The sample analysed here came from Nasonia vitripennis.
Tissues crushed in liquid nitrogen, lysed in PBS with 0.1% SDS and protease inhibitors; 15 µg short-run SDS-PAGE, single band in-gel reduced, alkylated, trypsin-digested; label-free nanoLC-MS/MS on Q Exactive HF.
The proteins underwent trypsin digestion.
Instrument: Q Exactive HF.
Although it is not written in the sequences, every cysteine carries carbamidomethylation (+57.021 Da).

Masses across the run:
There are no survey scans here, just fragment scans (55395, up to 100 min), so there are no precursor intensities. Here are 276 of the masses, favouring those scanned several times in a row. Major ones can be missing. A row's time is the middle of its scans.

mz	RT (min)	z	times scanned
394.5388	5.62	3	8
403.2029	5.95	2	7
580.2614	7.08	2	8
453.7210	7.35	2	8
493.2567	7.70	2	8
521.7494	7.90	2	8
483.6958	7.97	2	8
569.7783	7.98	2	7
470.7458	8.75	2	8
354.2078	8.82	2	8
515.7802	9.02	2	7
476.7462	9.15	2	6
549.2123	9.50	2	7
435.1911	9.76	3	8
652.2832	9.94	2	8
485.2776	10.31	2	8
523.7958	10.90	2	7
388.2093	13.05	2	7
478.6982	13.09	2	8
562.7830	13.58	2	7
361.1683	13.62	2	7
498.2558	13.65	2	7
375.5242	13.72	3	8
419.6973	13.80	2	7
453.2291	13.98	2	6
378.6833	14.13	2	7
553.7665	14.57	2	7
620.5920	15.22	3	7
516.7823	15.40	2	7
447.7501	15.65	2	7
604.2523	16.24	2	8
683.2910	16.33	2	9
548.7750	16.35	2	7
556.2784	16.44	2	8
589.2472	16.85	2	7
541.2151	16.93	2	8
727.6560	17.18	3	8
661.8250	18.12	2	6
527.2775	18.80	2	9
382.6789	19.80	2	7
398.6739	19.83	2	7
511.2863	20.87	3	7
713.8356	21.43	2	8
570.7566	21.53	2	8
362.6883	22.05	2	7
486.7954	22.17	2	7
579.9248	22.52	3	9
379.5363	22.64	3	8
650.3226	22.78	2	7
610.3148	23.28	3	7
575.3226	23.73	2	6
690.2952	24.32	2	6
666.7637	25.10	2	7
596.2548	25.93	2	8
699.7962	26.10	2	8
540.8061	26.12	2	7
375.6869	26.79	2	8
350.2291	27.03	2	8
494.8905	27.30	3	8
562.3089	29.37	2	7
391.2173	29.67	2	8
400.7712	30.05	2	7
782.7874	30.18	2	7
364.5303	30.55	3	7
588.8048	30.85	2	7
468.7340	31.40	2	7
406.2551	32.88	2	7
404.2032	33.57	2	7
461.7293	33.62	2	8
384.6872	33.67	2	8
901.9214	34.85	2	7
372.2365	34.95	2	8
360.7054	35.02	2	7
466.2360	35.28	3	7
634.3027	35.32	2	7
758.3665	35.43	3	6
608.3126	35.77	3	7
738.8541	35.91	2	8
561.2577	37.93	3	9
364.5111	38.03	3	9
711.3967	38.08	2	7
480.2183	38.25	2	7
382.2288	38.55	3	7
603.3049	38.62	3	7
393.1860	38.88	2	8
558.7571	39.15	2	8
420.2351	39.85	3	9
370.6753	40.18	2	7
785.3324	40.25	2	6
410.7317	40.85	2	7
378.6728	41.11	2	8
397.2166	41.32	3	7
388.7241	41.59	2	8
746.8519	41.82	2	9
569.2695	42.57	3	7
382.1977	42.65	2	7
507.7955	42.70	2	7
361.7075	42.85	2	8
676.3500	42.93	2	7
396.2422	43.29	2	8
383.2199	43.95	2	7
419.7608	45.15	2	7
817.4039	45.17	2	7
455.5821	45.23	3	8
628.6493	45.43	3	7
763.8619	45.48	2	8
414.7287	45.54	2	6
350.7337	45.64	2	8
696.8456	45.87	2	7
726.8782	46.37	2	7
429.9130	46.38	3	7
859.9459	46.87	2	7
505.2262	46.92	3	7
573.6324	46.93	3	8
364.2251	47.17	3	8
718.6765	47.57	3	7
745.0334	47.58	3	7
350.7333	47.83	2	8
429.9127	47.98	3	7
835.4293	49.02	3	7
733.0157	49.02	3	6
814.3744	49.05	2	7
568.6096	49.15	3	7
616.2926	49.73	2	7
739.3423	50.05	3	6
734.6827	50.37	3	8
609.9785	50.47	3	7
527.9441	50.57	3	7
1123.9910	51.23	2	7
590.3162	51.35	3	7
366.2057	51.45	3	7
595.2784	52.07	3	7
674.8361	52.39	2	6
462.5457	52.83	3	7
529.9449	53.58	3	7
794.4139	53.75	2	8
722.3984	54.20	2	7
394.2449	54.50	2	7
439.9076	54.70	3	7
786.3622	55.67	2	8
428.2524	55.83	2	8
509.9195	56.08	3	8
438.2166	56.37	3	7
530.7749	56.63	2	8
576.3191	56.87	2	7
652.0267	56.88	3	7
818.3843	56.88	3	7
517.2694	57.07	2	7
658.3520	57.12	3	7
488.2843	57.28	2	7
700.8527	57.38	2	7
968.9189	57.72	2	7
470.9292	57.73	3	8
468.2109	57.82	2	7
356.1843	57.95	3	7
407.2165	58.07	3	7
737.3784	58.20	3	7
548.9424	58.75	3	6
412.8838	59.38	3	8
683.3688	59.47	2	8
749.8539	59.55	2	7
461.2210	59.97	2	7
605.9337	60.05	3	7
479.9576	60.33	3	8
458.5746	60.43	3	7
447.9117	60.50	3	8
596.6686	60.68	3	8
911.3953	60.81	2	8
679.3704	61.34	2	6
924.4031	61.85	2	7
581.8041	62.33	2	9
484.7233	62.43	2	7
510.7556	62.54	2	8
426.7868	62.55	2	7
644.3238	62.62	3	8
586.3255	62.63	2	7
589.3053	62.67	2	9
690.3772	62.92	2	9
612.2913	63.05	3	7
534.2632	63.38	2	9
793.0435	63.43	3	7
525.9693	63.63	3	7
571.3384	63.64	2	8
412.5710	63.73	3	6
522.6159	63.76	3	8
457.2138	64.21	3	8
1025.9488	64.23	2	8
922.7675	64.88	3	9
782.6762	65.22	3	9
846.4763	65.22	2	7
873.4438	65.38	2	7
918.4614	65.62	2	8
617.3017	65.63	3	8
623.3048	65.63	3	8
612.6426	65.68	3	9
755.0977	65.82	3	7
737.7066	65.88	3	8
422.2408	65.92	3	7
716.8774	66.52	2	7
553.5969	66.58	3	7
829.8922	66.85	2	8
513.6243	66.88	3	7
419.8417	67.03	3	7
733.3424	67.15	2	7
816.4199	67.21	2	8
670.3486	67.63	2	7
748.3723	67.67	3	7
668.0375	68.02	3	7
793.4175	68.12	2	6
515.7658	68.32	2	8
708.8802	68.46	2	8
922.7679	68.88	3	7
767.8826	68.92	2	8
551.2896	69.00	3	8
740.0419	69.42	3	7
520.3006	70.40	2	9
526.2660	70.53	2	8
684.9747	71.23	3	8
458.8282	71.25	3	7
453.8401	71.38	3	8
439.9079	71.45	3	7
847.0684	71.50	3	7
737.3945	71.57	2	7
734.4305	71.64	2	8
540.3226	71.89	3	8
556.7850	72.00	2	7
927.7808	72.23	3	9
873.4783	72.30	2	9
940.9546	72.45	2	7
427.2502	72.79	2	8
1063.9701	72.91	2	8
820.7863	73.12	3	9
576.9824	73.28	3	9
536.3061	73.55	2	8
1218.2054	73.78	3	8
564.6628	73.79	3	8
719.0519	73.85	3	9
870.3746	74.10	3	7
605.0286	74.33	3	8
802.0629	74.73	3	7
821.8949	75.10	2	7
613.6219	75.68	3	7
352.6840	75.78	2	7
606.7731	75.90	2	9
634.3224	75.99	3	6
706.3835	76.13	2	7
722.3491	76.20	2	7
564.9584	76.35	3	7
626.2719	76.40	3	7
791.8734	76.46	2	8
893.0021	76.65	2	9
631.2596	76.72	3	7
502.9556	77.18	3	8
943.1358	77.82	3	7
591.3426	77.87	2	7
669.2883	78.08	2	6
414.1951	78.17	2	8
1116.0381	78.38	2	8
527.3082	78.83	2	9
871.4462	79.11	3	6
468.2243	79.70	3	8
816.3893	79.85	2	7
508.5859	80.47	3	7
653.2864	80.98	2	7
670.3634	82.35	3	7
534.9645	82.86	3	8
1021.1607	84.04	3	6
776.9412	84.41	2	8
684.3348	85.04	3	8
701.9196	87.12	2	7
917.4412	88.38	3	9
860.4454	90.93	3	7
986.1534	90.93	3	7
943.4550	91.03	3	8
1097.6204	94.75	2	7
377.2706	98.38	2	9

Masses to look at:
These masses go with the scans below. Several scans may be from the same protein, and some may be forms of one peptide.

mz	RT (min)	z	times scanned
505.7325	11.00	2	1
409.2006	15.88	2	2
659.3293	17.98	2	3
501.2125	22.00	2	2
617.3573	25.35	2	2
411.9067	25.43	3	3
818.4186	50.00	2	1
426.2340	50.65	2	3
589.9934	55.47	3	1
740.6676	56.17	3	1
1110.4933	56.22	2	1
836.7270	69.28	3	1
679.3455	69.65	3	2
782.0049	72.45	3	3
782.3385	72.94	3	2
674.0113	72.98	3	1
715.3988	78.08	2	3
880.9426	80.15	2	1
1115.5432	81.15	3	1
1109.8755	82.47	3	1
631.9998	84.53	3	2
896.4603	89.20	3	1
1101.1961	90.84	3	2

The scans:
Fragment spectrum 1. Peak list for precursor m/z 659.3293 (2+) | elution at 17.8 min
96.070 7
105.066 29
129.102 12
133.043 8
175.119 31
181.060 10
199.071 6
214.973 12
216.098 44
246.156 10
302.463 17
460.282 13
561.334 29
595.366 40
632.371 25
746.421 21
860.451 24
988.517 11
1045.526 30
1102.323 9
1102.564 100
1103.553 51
Potential peptides:
1. SQGGGANNATTLAR (0.99)
Identified fragments:
mz,ion
175.119,y1
246.156,y2
460.282,y4
561.334,y5
632.371,y6
746.421,y7
860.451,y8
988.517,y10
1045.526,y11
1102.564,y12
216.098,b2
199.071,b2-NH3

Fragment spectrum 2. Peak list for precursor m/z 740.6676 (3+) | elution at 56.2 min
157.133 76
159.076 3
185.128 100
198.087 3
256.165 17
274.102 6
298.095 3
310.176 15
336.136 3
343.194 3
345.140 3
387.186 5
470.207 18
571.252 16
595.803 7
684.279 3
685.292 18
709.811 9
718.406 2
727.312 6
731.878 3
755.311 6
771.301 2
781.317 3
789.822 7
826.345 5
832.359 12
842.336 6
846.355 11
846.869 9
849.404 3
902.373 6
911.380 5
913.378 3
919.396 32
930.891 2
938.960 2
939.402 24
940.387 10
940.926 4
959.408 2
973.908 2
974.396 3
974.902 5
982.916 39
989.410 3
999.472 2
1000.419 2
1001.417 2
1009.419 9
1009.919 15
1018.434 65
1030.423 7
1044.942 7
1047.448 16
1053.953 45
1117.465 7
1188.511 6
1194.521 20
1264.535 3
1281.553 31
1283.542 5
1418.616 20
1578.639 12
Potential peptides:
1. IAASGELCHSFQSFNTCYK (0.99)
Identified fragments:
mz,ion
310.176,y2
470.207,y3
571.252,y4
685.292,y5
832.359,y6
919.396,y7
1047.448,y8
1194.521,y9
1281.553,y10
1418.616,y11
709.811,y11 2+
1578.639,y12
789.822,y12 2+
846.355,y13 2+
939.402,y15 2+
982.916,y16 2+
1018.434,y17 2+
1053.953,y18 2+
185.128,b2
256.165,b3
343.194,b4
902.373,y7-NH3
1030.423,y8-NH3
1264.535,y10-NH3
781.317,y12-NH3 2+
930.891,y15-NH3 2+
973.908,y16-H2O 2+
974.396,y16-NH3 2+
1009.419,y17-H2O 2+
1009.919,y17-NH3 2+
1044.942,y18-H2O 2+
157.133,a2
159.076,AS internal
274.102,SGE internal
298.095,CH internal
345.140,ASGE internal
387.186,SGEL internal
974.902,y16-NH3 2+ isotope

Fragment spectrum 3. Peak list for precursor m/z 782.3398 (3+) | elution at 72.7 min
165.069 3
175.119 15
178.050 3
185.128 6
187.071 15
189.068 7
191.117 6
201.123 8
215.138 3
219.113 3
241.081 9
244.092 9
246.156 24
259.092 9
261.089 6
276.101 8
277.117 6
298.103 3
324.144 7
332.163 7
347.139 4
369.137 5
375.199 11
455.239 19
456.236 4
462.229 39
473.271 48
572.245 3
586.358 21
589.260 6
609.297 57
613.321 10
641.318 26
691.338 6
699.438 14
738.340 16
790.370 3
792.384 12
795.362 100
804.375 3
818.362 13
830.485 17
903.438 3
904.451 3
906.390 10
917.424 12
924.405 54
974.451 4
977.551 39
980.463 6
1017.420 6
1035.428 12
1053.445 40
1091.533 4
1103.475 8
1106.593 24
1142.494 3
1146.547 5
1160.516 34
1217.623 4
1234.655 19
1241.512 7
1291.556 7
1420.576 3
Potential peptides: unassigned

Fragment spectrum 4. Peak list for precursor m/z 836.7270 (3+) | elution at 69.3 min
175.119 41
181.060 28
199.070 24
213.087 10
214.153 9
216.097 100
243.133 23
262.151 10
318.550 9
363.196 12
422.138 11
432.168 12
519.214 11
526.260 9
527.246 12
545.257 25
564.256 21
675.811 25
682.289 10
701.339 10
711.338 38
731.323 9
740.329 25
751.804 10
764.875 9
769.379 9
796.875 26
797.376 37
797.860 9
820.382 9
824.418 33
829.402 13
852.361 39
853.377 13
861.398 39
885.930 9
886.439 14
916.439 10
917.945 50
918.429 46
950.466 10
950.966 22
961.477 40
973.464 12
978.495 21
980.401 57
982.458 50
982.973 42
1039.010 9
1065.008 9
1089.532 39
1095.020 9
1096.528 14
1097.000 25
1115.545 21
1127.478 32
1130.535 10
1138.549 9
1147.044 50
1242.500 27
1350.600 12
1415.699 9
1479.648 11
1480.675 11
Potential peptides:
1. SQTDLELEIENM(+15.99)GAHLNAYTSR (0.99)
Identified fragments:
mz,ion
175.119,y1
262.151,y2
363.196,y3
526.260,y4
711.338,y6
824.418,y7
961.477,y8
1089.532,y10
1350.600,y12
675.811,y12 2+
1479.648,y13
740.329,y13 2+
796.875,y14 2+
861.398,y15 2+
917.945,y16 2+
982.458,y17 2+
1039.010,y18 2+
1096.528,y19 2+
1147.044,y20 2+
216.097,b2
432.168,b4
545.257,b5
916.439,b8
731.323,y13-H2O 2+
764.875,y14-CH4SO 2+
829.402,y15-CH4SO 2+
973.464,y17-H2O 2+
1138.549,y20-NH3 2+
199.070,b2-NH3
527.246,b5-H2O
769.379,b7-H2O
982.973,b18-H2O 2+
243.133,LE internal
797.376,y14 2+ isotope

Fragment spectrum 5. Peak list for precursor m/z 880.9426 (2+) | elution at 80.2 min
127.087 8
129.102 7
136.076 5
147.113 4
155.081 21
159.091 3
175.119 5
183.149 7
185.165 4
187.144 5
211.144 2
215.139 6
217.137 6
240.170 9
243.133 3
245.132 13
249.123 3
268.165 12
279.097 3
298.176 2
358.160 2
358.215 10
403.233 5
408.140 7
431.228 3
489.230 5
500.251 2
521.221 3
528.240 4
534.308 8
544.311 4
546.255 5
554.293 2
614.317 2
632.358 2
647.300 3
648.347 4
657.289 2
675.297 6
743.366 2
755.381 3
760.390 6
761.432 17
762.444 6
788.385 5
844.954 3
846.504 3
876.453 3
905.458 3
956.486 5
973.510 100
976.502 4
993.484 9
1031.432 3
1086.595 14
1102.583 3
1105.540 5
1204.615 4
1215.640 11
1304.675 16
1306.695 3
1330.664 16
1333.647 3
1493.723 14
Potential peptides:
1. GPIYDEIPDLNPVYR (0.99)
Identified fragments:
mz,ion
175.119,y1
534.308,y4
648.347,y5
761.432,y6
876.453,y7
973.510,y8
1086.595,y9
1215.640,y10
1330.664,y11
1493.723,y12
155.081,b2
268.165,b3
431.228,b4
546.255,b5
675.297,b6
788.385,b7
956.486,y8-NH3
528.240,b5-H2O
657.289,b6-H2O
127.087,a2
240.170,a3
403.233,a4
647.300,a6
760.390,a7
183.149,PI-CO internal
211.144,PI internal
215.139,EI-CO internal
243.133,EI internal
279.097,YD internal
358.160,DEI internal
408.140,YDE internal
521.221,IYDE internal
136.076,immonium Y

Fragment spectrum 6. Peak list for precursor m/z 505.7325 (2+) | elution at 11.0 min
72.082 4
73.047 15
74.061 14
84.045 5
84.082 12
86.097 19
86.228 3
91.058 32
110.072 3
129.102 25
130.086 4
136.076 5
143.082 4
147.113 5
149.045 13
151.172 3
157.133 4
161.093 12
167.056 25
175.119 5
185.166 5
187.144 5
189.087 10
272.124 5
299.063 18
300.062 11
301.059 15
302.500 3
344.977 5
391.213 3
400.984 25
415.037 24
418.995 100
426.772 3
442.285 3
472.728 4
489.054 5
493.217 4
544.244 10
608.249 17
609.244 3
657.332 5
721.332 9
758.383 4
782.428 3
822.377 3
Potential peptides:
1. TSTLDNGM(+15.99)R (0.99)
Identified fragments:
mz,ion
175.119,y1
493.217,y4
608.249,y5
721.332,y6
822.377,y7
189.087,b2
544.244,y5-CH4SO
657.332,y6-CH4SO
758.383,y7-CH4SO
272.124,b3-H2O
74.061,a1
161.093,a2
86.097,immonium L/I

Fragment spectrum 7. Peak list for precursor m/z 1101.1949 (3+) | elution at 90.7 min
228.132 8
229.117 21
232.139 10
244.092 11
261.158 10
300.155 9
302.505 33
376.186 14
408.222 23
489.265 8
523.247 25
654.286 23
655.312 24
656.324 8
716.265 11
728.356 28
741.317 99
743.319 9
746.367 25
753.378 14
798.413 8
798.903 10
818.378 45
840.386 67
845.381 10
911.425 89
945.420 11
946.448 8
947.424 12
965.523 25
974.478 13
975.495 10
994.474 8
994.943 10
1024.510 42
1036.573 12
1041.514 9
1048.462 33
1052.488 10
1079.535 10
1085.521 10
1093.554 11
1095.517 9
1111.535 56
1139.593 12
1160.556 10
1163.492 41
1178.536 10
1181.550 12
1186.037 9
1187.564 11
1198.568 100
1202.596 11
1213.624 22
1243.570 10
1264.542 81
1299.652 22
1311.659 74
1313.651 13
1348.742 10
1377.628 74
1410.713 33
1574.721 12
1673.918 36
Potential peptides: unassigned

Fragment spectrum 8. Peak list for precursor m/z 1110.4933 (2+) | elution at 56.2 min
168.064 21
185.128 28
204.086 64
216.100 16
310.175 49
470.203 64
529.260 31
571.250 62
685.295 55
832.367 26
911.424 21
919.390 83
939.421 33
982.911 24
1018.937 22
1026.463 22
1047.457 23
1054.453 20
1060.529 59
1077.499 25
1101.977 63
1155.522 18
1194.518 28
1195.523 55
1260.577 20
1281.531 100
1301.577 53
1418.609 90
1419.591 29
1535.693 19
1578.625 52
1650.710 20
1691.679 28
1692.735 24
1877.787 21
Same neutral mass as scan 2, at another charge and at about the same time. Recurring here: scan 2's y5, y6, y7, y8, y9, y11, y12 and y16 2+.
Potential peptides:
1. IAASGELCHSFQSFNTCYK (0.99)
Identified fragments:
mz,ion
310.175,y2
470.203,y3
571.250,y4
685.295,y5
832.367,y6
919.390,y7
1047.457,y8
1194.518,y9
1418.609,y11
1578.625,y12
1877.787,y15
982.911,y16 2+
185.128,b2
529.260,b6
939.421,b9
1026.463,b10
1301.577,b12
1535.693,b14
1155.522,b11-H2O
1101.977,p-NH3 2+

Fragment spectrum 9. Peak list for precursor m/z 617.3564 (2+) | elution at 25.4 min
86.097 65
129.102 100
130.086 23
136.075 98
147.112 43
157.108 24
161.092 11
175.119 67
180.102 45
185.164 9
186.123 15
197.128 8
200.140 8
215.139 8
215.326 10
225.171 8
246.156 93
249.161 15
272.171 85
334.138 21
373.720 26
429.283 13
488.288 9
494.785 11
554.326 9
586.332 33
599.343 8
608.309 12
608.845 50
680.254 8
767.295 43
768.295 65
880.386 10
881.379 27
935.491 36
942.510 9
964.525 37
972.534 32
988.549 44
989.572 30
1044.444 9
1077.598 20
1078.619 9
Potential peptides:
1. RIPLHEIEAR (0.99)
Identified fragments:
mz,ion
175.119,y1
246.156,y2
488.288,y4
964.525,y8
1077.598,y9
373.720,b6 2+
988.549,b8
494.785,b8 2+
157.108,y1-H2O
608.845,p-NH3 2+
86.097,immonium L/I

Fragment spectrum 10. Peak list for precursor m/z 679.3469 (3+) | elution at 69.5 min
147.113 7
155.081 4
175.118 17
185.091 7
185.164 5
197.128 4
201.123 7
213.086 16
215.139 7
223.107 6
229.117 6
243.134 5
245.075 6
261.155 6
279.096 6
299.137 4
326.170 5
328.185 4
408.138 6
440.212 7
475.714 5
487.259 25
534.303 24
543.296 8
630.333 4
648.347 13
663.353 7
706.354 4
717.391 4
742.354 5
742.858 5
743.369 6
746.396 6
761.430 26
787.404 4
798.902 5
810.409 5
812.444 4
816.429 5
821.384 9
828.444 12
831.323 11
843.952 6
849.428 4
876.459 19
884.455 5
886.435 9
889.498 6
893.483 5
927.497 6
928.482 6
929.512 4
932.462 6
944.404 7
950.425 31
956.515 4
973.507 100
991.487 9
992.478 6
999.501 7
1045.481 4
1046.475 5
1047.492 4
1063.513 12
Against scan 5, this peptide measures about 275.15 Da heavier. The peaks in common include scan 5's y1, y4, y5, y6, y7 and y8. Shifted by that mass: scan 5's b6 to 950.425 (b8 here), b7 to 1063.513 (b9 here).
Potential peptides:
1. M(+15.99)KGPIYDEIPDLNPVYR (0.99)
Identified fragments:
mz,ion
175.118,y1
534.303,y4
648.347,y5
761.430,y6
876.459,y7
973.507,y8
487.259,y8 2+
630.333,y16 3+
543.296,b5
706.354,b6
821.384,b7
950.425,b8
475.714,b8 2+
1063.513,b9
886.435,b8-CH4SO
1046.475,b9-NH3
742.858,b13-H2O 2+
155.081,GP internal
185.091,PD-CO internal
197.128,PV internal
201.123,DL-CO internal
213.086,PD internal
215.139,EI-CO internal
229.117,DL internal
243.134,EI internal
245.075,DE internal
279.096,YD internal
326.170,IPD internal
408.138,YDE internal
440.212,PDLN internal

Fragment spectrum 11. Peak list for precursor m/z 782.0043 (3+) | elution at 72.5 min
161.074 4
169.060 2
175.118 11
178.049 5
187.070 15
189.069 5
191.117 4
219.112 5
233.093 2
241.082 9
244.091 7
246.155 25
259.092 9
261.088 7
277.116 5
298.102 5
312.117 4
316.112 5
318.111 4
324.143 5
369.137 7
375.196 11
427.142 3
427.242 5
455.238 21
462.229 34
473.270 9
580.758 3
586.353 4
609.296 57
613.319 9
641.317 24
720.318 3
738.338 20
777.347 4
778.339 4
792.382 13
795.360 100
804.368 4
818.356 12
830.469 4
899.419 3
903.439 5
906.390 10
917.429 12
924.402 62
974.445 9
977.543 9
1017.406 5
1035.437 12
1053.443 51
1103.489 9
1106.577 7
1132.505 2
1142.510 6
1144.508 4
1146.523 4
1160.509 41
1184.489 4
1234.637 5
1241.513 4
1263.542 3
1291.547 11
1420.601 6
Potential peptides: no peptide assigned

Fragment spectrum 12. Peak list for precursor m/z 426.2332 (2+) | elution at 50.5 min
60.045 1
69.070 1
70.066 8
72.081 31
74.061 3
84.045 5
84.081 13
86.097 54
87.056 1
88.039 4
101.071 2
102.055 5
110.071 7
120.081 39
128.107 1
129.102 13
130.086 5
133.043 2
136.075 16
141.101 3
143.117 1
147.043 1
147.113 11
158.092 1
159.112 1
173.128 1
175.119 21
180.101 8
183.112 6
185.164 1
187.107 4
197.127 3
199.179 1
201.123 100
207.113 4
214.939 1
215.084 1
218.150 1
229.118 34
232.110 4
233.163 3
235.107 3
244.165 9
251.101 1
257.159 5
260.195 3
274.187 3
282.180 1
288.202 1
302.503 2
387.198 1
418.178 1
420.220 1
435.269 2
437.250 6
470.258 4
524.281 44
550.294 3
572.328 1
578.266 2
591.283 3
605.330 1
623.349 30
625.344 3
Potential peptides:
1. DLVSYVR (0.98)
Identified fragments:
mz,ion
175.119,y1
274.187,y2
437.250,y3
524.281,y4
623.349,y5
229.118,b2
158.092,y1-NH3
257.159,y2-NH3
420.220,y3-NH3
88.039,a1
201.123,a2
159.112,VS-CO internal
187.107,VS internal
251.101,SY internal
60.045,immonium S
72.081,immonium V
86.097,immonium L/I
136.075,immonium Y

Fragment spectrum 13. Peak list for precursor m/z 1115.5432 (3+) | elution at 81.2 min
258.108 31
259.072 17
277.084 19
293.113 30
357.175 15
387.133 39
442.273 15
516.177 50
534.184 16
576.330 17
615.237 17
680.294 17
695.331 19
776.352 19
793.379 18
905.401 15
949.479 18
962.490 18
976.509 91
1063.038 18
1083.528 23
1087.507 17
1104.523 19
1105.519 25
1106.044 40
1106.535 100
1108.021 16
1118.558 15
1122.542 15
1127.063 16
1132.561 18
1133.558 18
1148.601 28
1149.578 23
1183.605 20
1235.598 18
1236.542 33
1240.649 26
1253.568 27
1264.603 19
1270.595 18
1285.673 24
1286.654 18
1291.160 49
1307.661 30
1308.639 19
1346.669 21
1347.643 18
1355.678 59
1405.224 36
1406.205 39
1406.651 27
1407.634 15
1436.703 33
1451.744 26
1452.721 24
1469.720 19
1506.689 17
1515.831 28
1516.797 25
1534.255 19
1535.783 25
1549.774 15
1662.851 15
Potential peptides:
1. EM(+15.99)QEVETNLQEVVFDHLHSVAYQGTPLGR picked at isotope +2 (0.99)
Identified fragments:
mz,ion
442.273,y4
962.490,y9
1148.601,y11
1285.673,y12
1535.783,y14
1063.038,y19 2+
1127.063,y20 2+
1183.605,y21 2+
1240.649,y22 2+
1291.160,y23 2+
1355.678,y24 2+
1405.224,y25 2+
1469.720,y26 2+
277.084,b2
534.184,b4
1118.558,y20-NH3 2+
1346.669,y24-H2O 2+
259.072,b2-H2O
387.133,b3-H2O
516.177,b4-H2O
615.237,b5-H2O
357.175,QEV internal

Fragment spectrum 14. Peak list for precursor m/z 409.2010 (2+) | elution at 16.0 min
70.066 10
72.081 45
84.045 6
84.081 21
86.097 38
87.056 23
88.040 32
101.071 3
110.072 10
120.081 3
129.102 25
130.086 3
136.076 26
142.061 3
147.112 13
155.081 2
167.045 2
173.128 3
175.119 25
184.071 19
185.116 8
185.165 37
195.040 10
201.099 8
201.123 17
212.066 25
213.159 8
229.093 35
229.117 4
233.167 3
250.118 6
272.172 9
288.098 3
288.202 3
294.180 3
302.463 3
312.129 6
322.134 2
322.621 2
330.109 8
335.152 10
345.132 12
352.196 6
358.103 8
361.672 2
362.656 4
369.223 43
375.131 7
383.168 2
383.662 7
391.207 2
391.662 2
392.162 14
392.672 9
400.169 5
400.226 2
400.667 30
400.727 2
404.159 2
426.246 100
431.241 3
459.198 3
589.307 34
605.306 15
Potential peptides:
1. NNYGPPR (0.99)
Identified fragments:
mz,ion
175.119,y1
272.172,y2
369.223,y3
426.246,y4
589.307,y5
229.093,b2
352.196,y3-NH3
212.066,b2-NH3
375.131,b3-NH3
87.056,a1
201.099,a2
155.081,GP internal
70.066,immonium P
136.076,immonium Y

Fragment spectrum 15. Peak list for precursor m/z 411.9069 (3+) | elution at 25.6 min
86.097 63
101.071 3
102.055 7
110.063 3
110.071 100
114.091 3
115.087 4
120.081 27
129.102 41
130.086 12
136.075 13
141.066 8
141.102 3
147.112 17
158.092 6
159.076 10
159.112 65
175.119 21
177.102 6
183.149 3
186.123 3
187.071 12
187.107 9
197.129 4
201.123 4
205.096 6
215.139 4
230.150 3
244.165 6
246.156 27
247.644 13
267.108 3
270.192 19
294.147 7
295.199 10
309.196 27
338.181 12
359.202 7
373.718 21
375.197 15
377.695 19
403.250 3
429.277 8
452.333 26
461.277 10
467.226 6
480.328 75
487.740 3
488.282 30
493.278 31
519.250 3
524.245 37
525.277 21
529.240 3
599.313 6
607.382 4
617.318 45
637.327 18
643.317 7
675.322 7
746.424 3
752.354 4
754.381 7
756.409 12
Same neutral mass as scan 9, in a different charge state and at about the same time. The peaks in common include that scan's b6 2+, y1, y2 and y4.
Potential peptides:
1. RIPLHEIEAR (0.99)
Identified fragments:
mz,ion
175.119,y1
246.156,y2
375.197,y3
488.282,y4
617.318,y5
754.381,y6
377.695,y6 2+
270.192,b2
480.328,b4
309.196,b5 2+
746.424,b6
373.718,b6 2+
158.092,y1-NH3
599.313,y5-H2O
452.333,a4
267.108,HE internal
493.278,LHEI internal
86.097,immonium L/I
102.055,immonium E
110.071,immonium H

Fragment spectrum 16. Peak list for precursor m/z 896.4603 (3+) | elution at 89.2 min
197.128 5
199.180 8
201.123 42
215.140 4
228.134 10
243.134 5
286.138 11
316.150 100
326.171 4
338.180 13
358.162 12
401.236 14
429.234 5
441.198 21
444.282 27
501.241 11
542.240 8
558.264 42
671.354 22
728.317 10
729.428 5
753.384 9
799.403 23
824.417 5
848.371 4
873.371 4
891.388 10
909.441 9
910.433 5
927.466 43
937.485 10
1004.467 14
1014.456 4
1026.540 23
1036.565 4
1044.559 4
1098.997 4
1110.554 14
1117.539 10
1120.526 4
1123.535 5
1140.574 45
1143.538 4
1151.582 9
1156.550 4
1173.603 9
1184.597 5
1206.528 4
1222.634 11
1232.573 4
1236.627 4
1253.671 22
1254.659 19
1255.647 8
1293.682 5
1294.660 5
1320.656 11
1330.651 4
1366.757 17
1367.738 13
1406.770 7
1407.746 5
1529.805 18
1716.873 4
Potential peptides: none found

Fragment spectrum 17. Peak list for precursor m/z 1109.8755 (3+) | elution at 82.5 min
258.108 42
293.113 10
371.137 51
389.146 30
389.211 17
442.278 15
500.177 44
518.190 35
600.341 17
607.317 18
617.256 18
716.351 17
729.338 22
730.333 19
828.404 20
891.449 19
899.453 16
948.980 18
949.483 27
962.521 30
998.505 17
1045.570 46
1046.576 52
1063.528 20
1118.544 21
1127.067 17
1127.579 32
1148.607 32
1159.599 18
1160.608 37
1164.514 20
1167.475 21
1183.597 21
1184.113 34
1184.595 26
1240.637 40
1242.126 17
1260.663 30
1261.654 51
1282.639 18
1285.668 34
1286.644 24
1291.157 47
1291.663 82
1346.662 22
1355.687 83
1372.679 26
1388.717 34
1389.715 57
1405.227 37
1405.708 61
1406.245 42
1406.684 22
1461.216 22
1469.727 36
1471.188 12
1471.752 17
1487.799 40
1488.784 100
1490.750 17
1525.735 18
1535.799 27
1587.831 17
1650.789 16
Potential peptides:
1. EMQEVETNLQEVVFDHLHSVAYQGTPLGR picked at isotope +1 (0.99)
Identified fragments:
mz,ion
442.278,y4
600.341,y6
962.521,y9
1148.607,y11
1285.668,y12
1535.799,y14
899.453,y16 2+
948.980,y17 2+
998.505,y18 2+
1127.067,y20 2+
1183.597,y21 2+
1240.637,y22 2+
1291.157,y23 2+
1355.687,y24 2+
1405.227,y25 2+
1469.727,y26 2+
389.146,b3
518.190,b4
617.256,b5
1118.544,y20-NH3 2+
1282.639,y23-NH3 2+
1346.662,y24-H2O 2+
1461.216,y26-NH3 2+
371.137,b3-H2O
500.177,b4-H2O
949.483,y17 2+ isotope
1291.663,y23 2+ isotope

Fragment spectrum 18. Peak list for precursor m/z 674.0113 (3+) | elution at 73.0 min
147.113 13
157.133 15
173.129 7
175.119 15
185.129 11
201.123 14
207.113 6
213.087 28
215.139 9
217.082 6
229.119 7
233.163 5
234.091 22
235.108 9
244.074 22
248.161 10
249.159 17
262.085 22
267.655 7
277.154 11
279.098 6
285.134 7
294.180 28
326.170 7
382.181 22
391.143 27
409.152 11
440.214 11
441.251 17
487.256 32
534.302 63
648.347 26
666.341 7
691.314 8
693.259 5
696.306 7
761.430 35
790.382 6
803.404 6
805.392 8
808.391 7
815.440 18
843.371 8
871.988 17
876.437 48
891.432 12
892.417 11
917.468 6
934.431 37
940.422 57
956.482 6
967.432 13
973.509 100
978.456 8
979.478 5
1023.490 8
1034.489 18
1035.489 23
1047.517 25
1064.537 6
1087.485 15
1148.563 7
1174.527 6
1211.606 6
Relative to scan 10, the neutral mass is about 16.01 Da lighter. Recurring here: scan 10's y1, y4, y5, y6, y8 and y8 2+. Shifted by that mass: scan 10's b7 to 805.392, b8 to 934.431, b9 to 1047.517.
Potential peptides:
1. MKGPIYDEIPDLNPVYR (0.90)
Identified fragments:
mz,ion
175.119,y1
534.302,y4
267.655,y4 2+
648.347,y5
761.430,y6
973.509,y8
487.256,y8 2+
805.392,b7
934.431,b8
1047.517,b9
956.482,y8-NH3
326.170,IPD internal
440.214,PDLN internal

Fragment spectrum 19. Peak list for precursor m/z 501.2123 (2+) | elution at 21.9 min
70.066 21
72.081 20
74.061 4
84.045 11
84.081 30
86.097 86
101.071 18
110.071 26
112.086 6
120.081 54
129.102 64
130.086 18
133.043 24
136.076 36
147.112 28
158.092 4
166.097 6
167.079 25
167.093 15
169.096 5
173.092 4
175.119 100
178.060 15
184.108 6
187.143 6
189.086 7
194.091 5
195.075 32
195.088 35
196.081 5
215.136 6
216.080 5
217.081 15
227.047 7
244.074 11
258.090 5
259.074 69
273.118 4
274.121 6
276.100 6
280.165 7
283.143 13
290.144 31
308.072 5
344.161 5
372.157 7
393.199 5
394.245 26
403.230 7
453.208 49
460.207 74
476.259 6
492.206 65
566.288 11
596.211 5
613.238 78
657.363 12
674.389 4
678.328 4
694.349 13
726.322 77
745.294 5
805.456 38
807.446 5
Potential peptides:
1. QM(+15.99)LCYDR (0.99)
Identified fragments:
mz,ion
175.119,y1
290.144,y2
453.208,y3
613.238,y4
726.322,y5
276.100,b2
158.092,y1-NH3
273.118,y2-NH3
596.211,y4-NH3
258.090,b2-H2O
259.074,b2-NH3
372.157,b3-NH3
101.071,a1
492.206,p-H2O 2+
274.121,LC internal
84.045,immonium Q-NH3
86.097,immonium L/I
112.086,immonium R-NH3
133.043,immonium C(cam)
136.076,immonium Y

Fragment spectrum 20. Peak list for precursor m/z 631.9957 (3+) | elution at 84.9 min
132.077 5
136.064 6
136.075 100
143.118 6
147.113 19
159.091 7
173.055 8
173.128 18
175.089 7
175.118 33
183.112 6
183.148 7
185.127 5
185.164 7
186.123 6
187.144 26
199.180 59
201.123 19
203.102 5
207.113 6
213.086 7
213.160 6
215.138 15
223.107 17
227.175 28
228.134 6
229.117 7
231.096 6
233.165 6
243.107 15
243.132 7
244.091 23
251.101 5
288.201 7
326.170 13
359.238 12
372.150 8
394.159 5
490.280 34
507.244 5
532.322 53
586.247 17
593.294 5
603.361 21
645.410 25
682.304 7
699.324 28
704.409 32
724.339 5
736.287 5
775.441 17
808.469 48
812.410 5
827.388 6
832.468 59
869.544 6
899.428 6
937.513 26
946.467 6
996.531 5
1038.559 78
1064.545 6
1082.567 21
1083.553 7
Potential peptides:
1. NQEVDIISYGATIMAIR (0.99)
Identified fragments:
mz,ion
175.118,y1
288.201,y2
359.238,y3
490.280,y4
603.361,y5
704.409,y6
775.441,y7
832.468,y8
1082.567,y10
243.107,b2
372.150,b3
586.247,b5
699.324,b6
812.410,b7
1064.545,y10-H2O
682.304,b6-NH3
136.075,immonium Y
Looks chimeric with: LLTEYLPFLR (2+), giving b2 227.175, y4 532.322, y5 645.410, y6 808.469, y7 937.513, y8 1038.559

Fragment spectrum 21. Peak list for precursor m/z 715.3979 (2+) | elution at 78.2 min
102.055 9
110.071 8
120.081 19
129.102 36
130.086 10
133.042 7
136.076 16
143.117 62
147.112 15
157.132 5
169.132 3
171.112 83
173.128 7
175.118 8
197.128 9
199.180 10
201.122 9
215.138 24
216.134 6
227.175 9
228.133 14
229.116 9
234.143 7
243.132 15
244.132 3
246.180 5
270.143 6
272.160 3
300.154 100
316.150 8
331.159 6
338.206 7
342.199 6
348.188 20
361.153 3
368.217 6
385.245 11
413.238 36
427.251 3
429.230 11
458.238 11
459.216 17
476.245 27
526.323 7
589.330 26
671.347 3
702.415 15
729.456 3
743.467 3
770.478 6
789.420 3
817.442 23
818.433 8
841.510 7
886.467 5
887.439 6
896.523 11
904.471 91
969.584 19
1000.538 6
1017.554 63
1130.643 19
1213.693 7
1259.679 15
Potential peptides:
1. AVEILSDIIQNSK (0.99)
Identified fragments:
mz,ion
147.112,y1
234.143,y2
348.188,y3
476.245,y4
589.330,y5
702.415,y6
817.442,y7
904.471,y8
1017.554,y9
1130.643,y10
1259.679,y11
171.112,b2
300.154,b3
413.238,b4
526.323,b5
129.102,y1-H2O
130.086,y1-NH3
216.134,y2-H2O
331.159,y3-NH3
458.238,y4-H2O
459.216,y4-NH3
886.467,y8-H2O
887.439,y8-NH3
1000.538,y9-NH3
143.117,a2
272.160,a3
385.245,a4
173.128,LS-CO internal
199.180,IL-CO internal
201.122,LS internal
215.138,EI-CO internal
227.175,IL internal
229.116,VE internal
243.132,EI internal
316.150,LSD internal
342.199,VEI internal
429.230,ILSD internal
102.055,immonium E

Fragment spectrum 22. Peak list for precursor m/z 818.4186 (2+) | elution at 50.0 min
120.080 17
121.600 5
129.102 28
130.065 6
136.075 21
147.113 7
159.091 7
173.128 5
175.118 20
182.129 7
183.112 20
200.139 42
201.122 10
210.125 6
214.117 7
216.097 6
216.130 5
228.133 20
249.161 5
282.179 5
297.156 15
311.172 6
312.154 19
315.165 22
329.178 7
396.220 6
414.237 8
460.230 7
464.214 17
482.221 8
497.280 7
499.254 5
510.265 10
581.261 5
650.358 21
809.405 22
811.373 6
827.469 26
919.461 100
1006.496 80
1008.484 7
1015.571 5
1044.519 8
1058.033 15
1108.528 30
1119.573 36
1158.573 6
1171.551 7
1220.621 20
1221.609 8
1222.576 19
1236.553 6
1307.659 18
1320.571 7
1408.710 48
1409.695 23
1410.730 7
Potential peptides:
1. QVTSTLSPGDQLYAR (0.99)
Identified fragments:
mz,ion
175.118,y1
650.358,y5
919.461,y8
460.230,y8 2+
1006.496,y9
1119.573,y10
1220.621,y11
1307.659,y12
1408.710,y13
228.133,b2
329.178,b3
210.125,b2-H2O
311.172,b3-H2O
312.154,b3-NH3
499.254,b5-H2O
200.139,a2
809.405,p-H2O 2+
173.128,VT-CO internal
183.112,VT-H2O internal
201.122,VT internal
136.075,immonium Y

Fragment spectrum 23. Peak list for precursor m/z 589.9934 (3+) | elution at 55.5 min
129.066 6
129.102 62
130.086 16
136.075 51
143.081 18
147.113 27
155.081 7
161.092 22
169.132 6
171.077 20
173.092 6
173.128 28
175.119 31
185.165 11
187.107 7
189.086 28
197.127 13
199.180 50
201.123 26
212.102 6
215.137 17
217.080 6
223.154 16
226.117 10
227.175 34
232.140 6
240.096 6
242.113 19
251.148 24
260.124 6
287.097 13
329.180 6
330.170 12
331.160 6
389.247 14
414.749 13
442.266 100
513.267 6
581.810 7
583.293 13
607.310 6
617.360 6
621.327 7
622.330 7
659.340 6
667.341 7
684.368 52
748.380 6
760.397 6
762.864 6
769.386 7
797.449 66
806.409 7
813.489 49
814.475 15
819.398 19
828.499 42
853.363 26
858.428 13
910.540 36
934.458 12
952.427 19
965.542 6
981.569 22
Potential peptides:
1. STAASLQQALINQPPTK (0.99)
Identified fragments:
mz,ion
147.113,y1
442.266,y4
684.368,y6
797.449,y7
910.540,y8
981.569,y9
189.086,b2
260.124,b3
331.160,b4
659.340,b7
858.428,b9
129.102,y1-H2O
130.086,y1-NH3
667.341,y6-NH3
171.077,b2-H2O
242.113,b3-H2O
513.267,b6-H2O
769.386,b8-H2O
161.092,a2
329.180,SLQ internal

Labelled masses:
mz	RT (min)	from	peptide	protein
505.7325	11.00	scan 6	TSTLDNGM(+15.99)R	Mitochondrial-processing peptidase subunit beta (A0A7M6UG10)
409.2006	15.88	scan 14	NNYGPPR	Mitochondrial-processing peptidase subunit beta (A0A7M6UG10)
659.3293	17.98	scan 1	SQGGGANNATTLAR	Mitochondrial-processing peptidase subunit beta (A0A7M6UG10)
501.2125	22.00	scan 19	QM(+15.99)LCYDR	Mitochondrial-processing peptidase subunit beta (A0A7M6UG10)
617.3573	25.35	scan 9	RIPLHEIEAR	Mitochondrial-processing peptidase subunit beta (A0A7M6UG10)
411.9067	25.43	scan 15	RIPLHEIEAR	Mitochondrial-processing peptidase subunit beta (A0A7M6UG10)
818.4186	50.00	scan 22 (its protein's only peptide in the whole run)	QVTSTLSPGDQLYAR	Peptidoglycan-recognition protein (A0A7M7Q2G1) (rests on one peptide)
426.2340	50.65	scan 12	DLVSYVR	Mitochondrial-processing peptidase subunit beta (A0A7M6UG10)
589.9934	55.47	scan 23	STAASLQQALINQPPTK	Mitochondrial-processing peptidase subunit beta (A0A7M6UG10)
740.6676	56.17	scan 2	IAASGELCHSFQSFNTCYK	Mitochondrial-processing peptidase subunit beta (A0A7M6UG10)
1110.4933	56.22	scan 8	IAASGELCHSFQSFNTCYK	Mitochondrial-processing peptidase subunit beta (A0A7M6UG10)
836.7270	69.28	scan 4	SQTDLELEIENM(+15.99)GAHLNAYTSR	Mitochondrial-processing peptidase subunit beta (A0A7M6UG10)
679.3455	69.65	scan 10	M(+15.99)KGPIYDEIPDLNPVYR	Mitochondrial-processing peptidase subunit beta (A0A7M6UG10)
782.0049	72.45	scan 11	unknown	-
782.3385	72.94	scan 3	unknown	-
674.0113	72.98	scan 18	MKGPIYDEIPDLNPVYR	Mitochondrial-processing peptidase subunit beta (A0A7M6UG10)
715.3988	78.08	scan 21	AVEILSDIIQNSK	Mitochondrial-processing peptidase subunit beta (A0A7M6UG10)
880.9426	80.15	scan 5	GPIYDEIPDLNPVYR	Mitochondrial-processing peptidase subunit beta (A0A7M6UG10)
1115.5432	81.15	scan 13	EM(+15.99)QEVETNLQEVVFDHLHSVAYQGTPLGR picked at isotope +2	Mitochondrial-processing peptidase subunit beta (A0A7M6UG10)
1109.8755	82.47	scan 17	EMQEVETNLQEVVFDHLHSVAYQGTPLGR picked at isotope +1	Mitochondrial-processing peptidase subunit beta (A0A7M6UG10)
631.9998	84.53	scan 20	NQEVDIISYGATIMAIR	Aldose 1-epimerase (A0A7M7H7T3)
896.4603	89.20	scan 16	unknown	-
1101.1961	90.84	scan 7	unknown	-

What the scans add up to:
- Scans 1, 2, 4, 5, 6, 8, 9, 10, 12, 13, 14, 15, 17, 18, 19, 21 and 23: 13 peptides of Mitochondrial-processing peptidase subunit beta (100115333, A0A7M6UG10). These scans cover residues 30-55, 102-123, 140-152, 168-196, 212-225, 250-266, 314-346 and 413-429 of its 477 residues.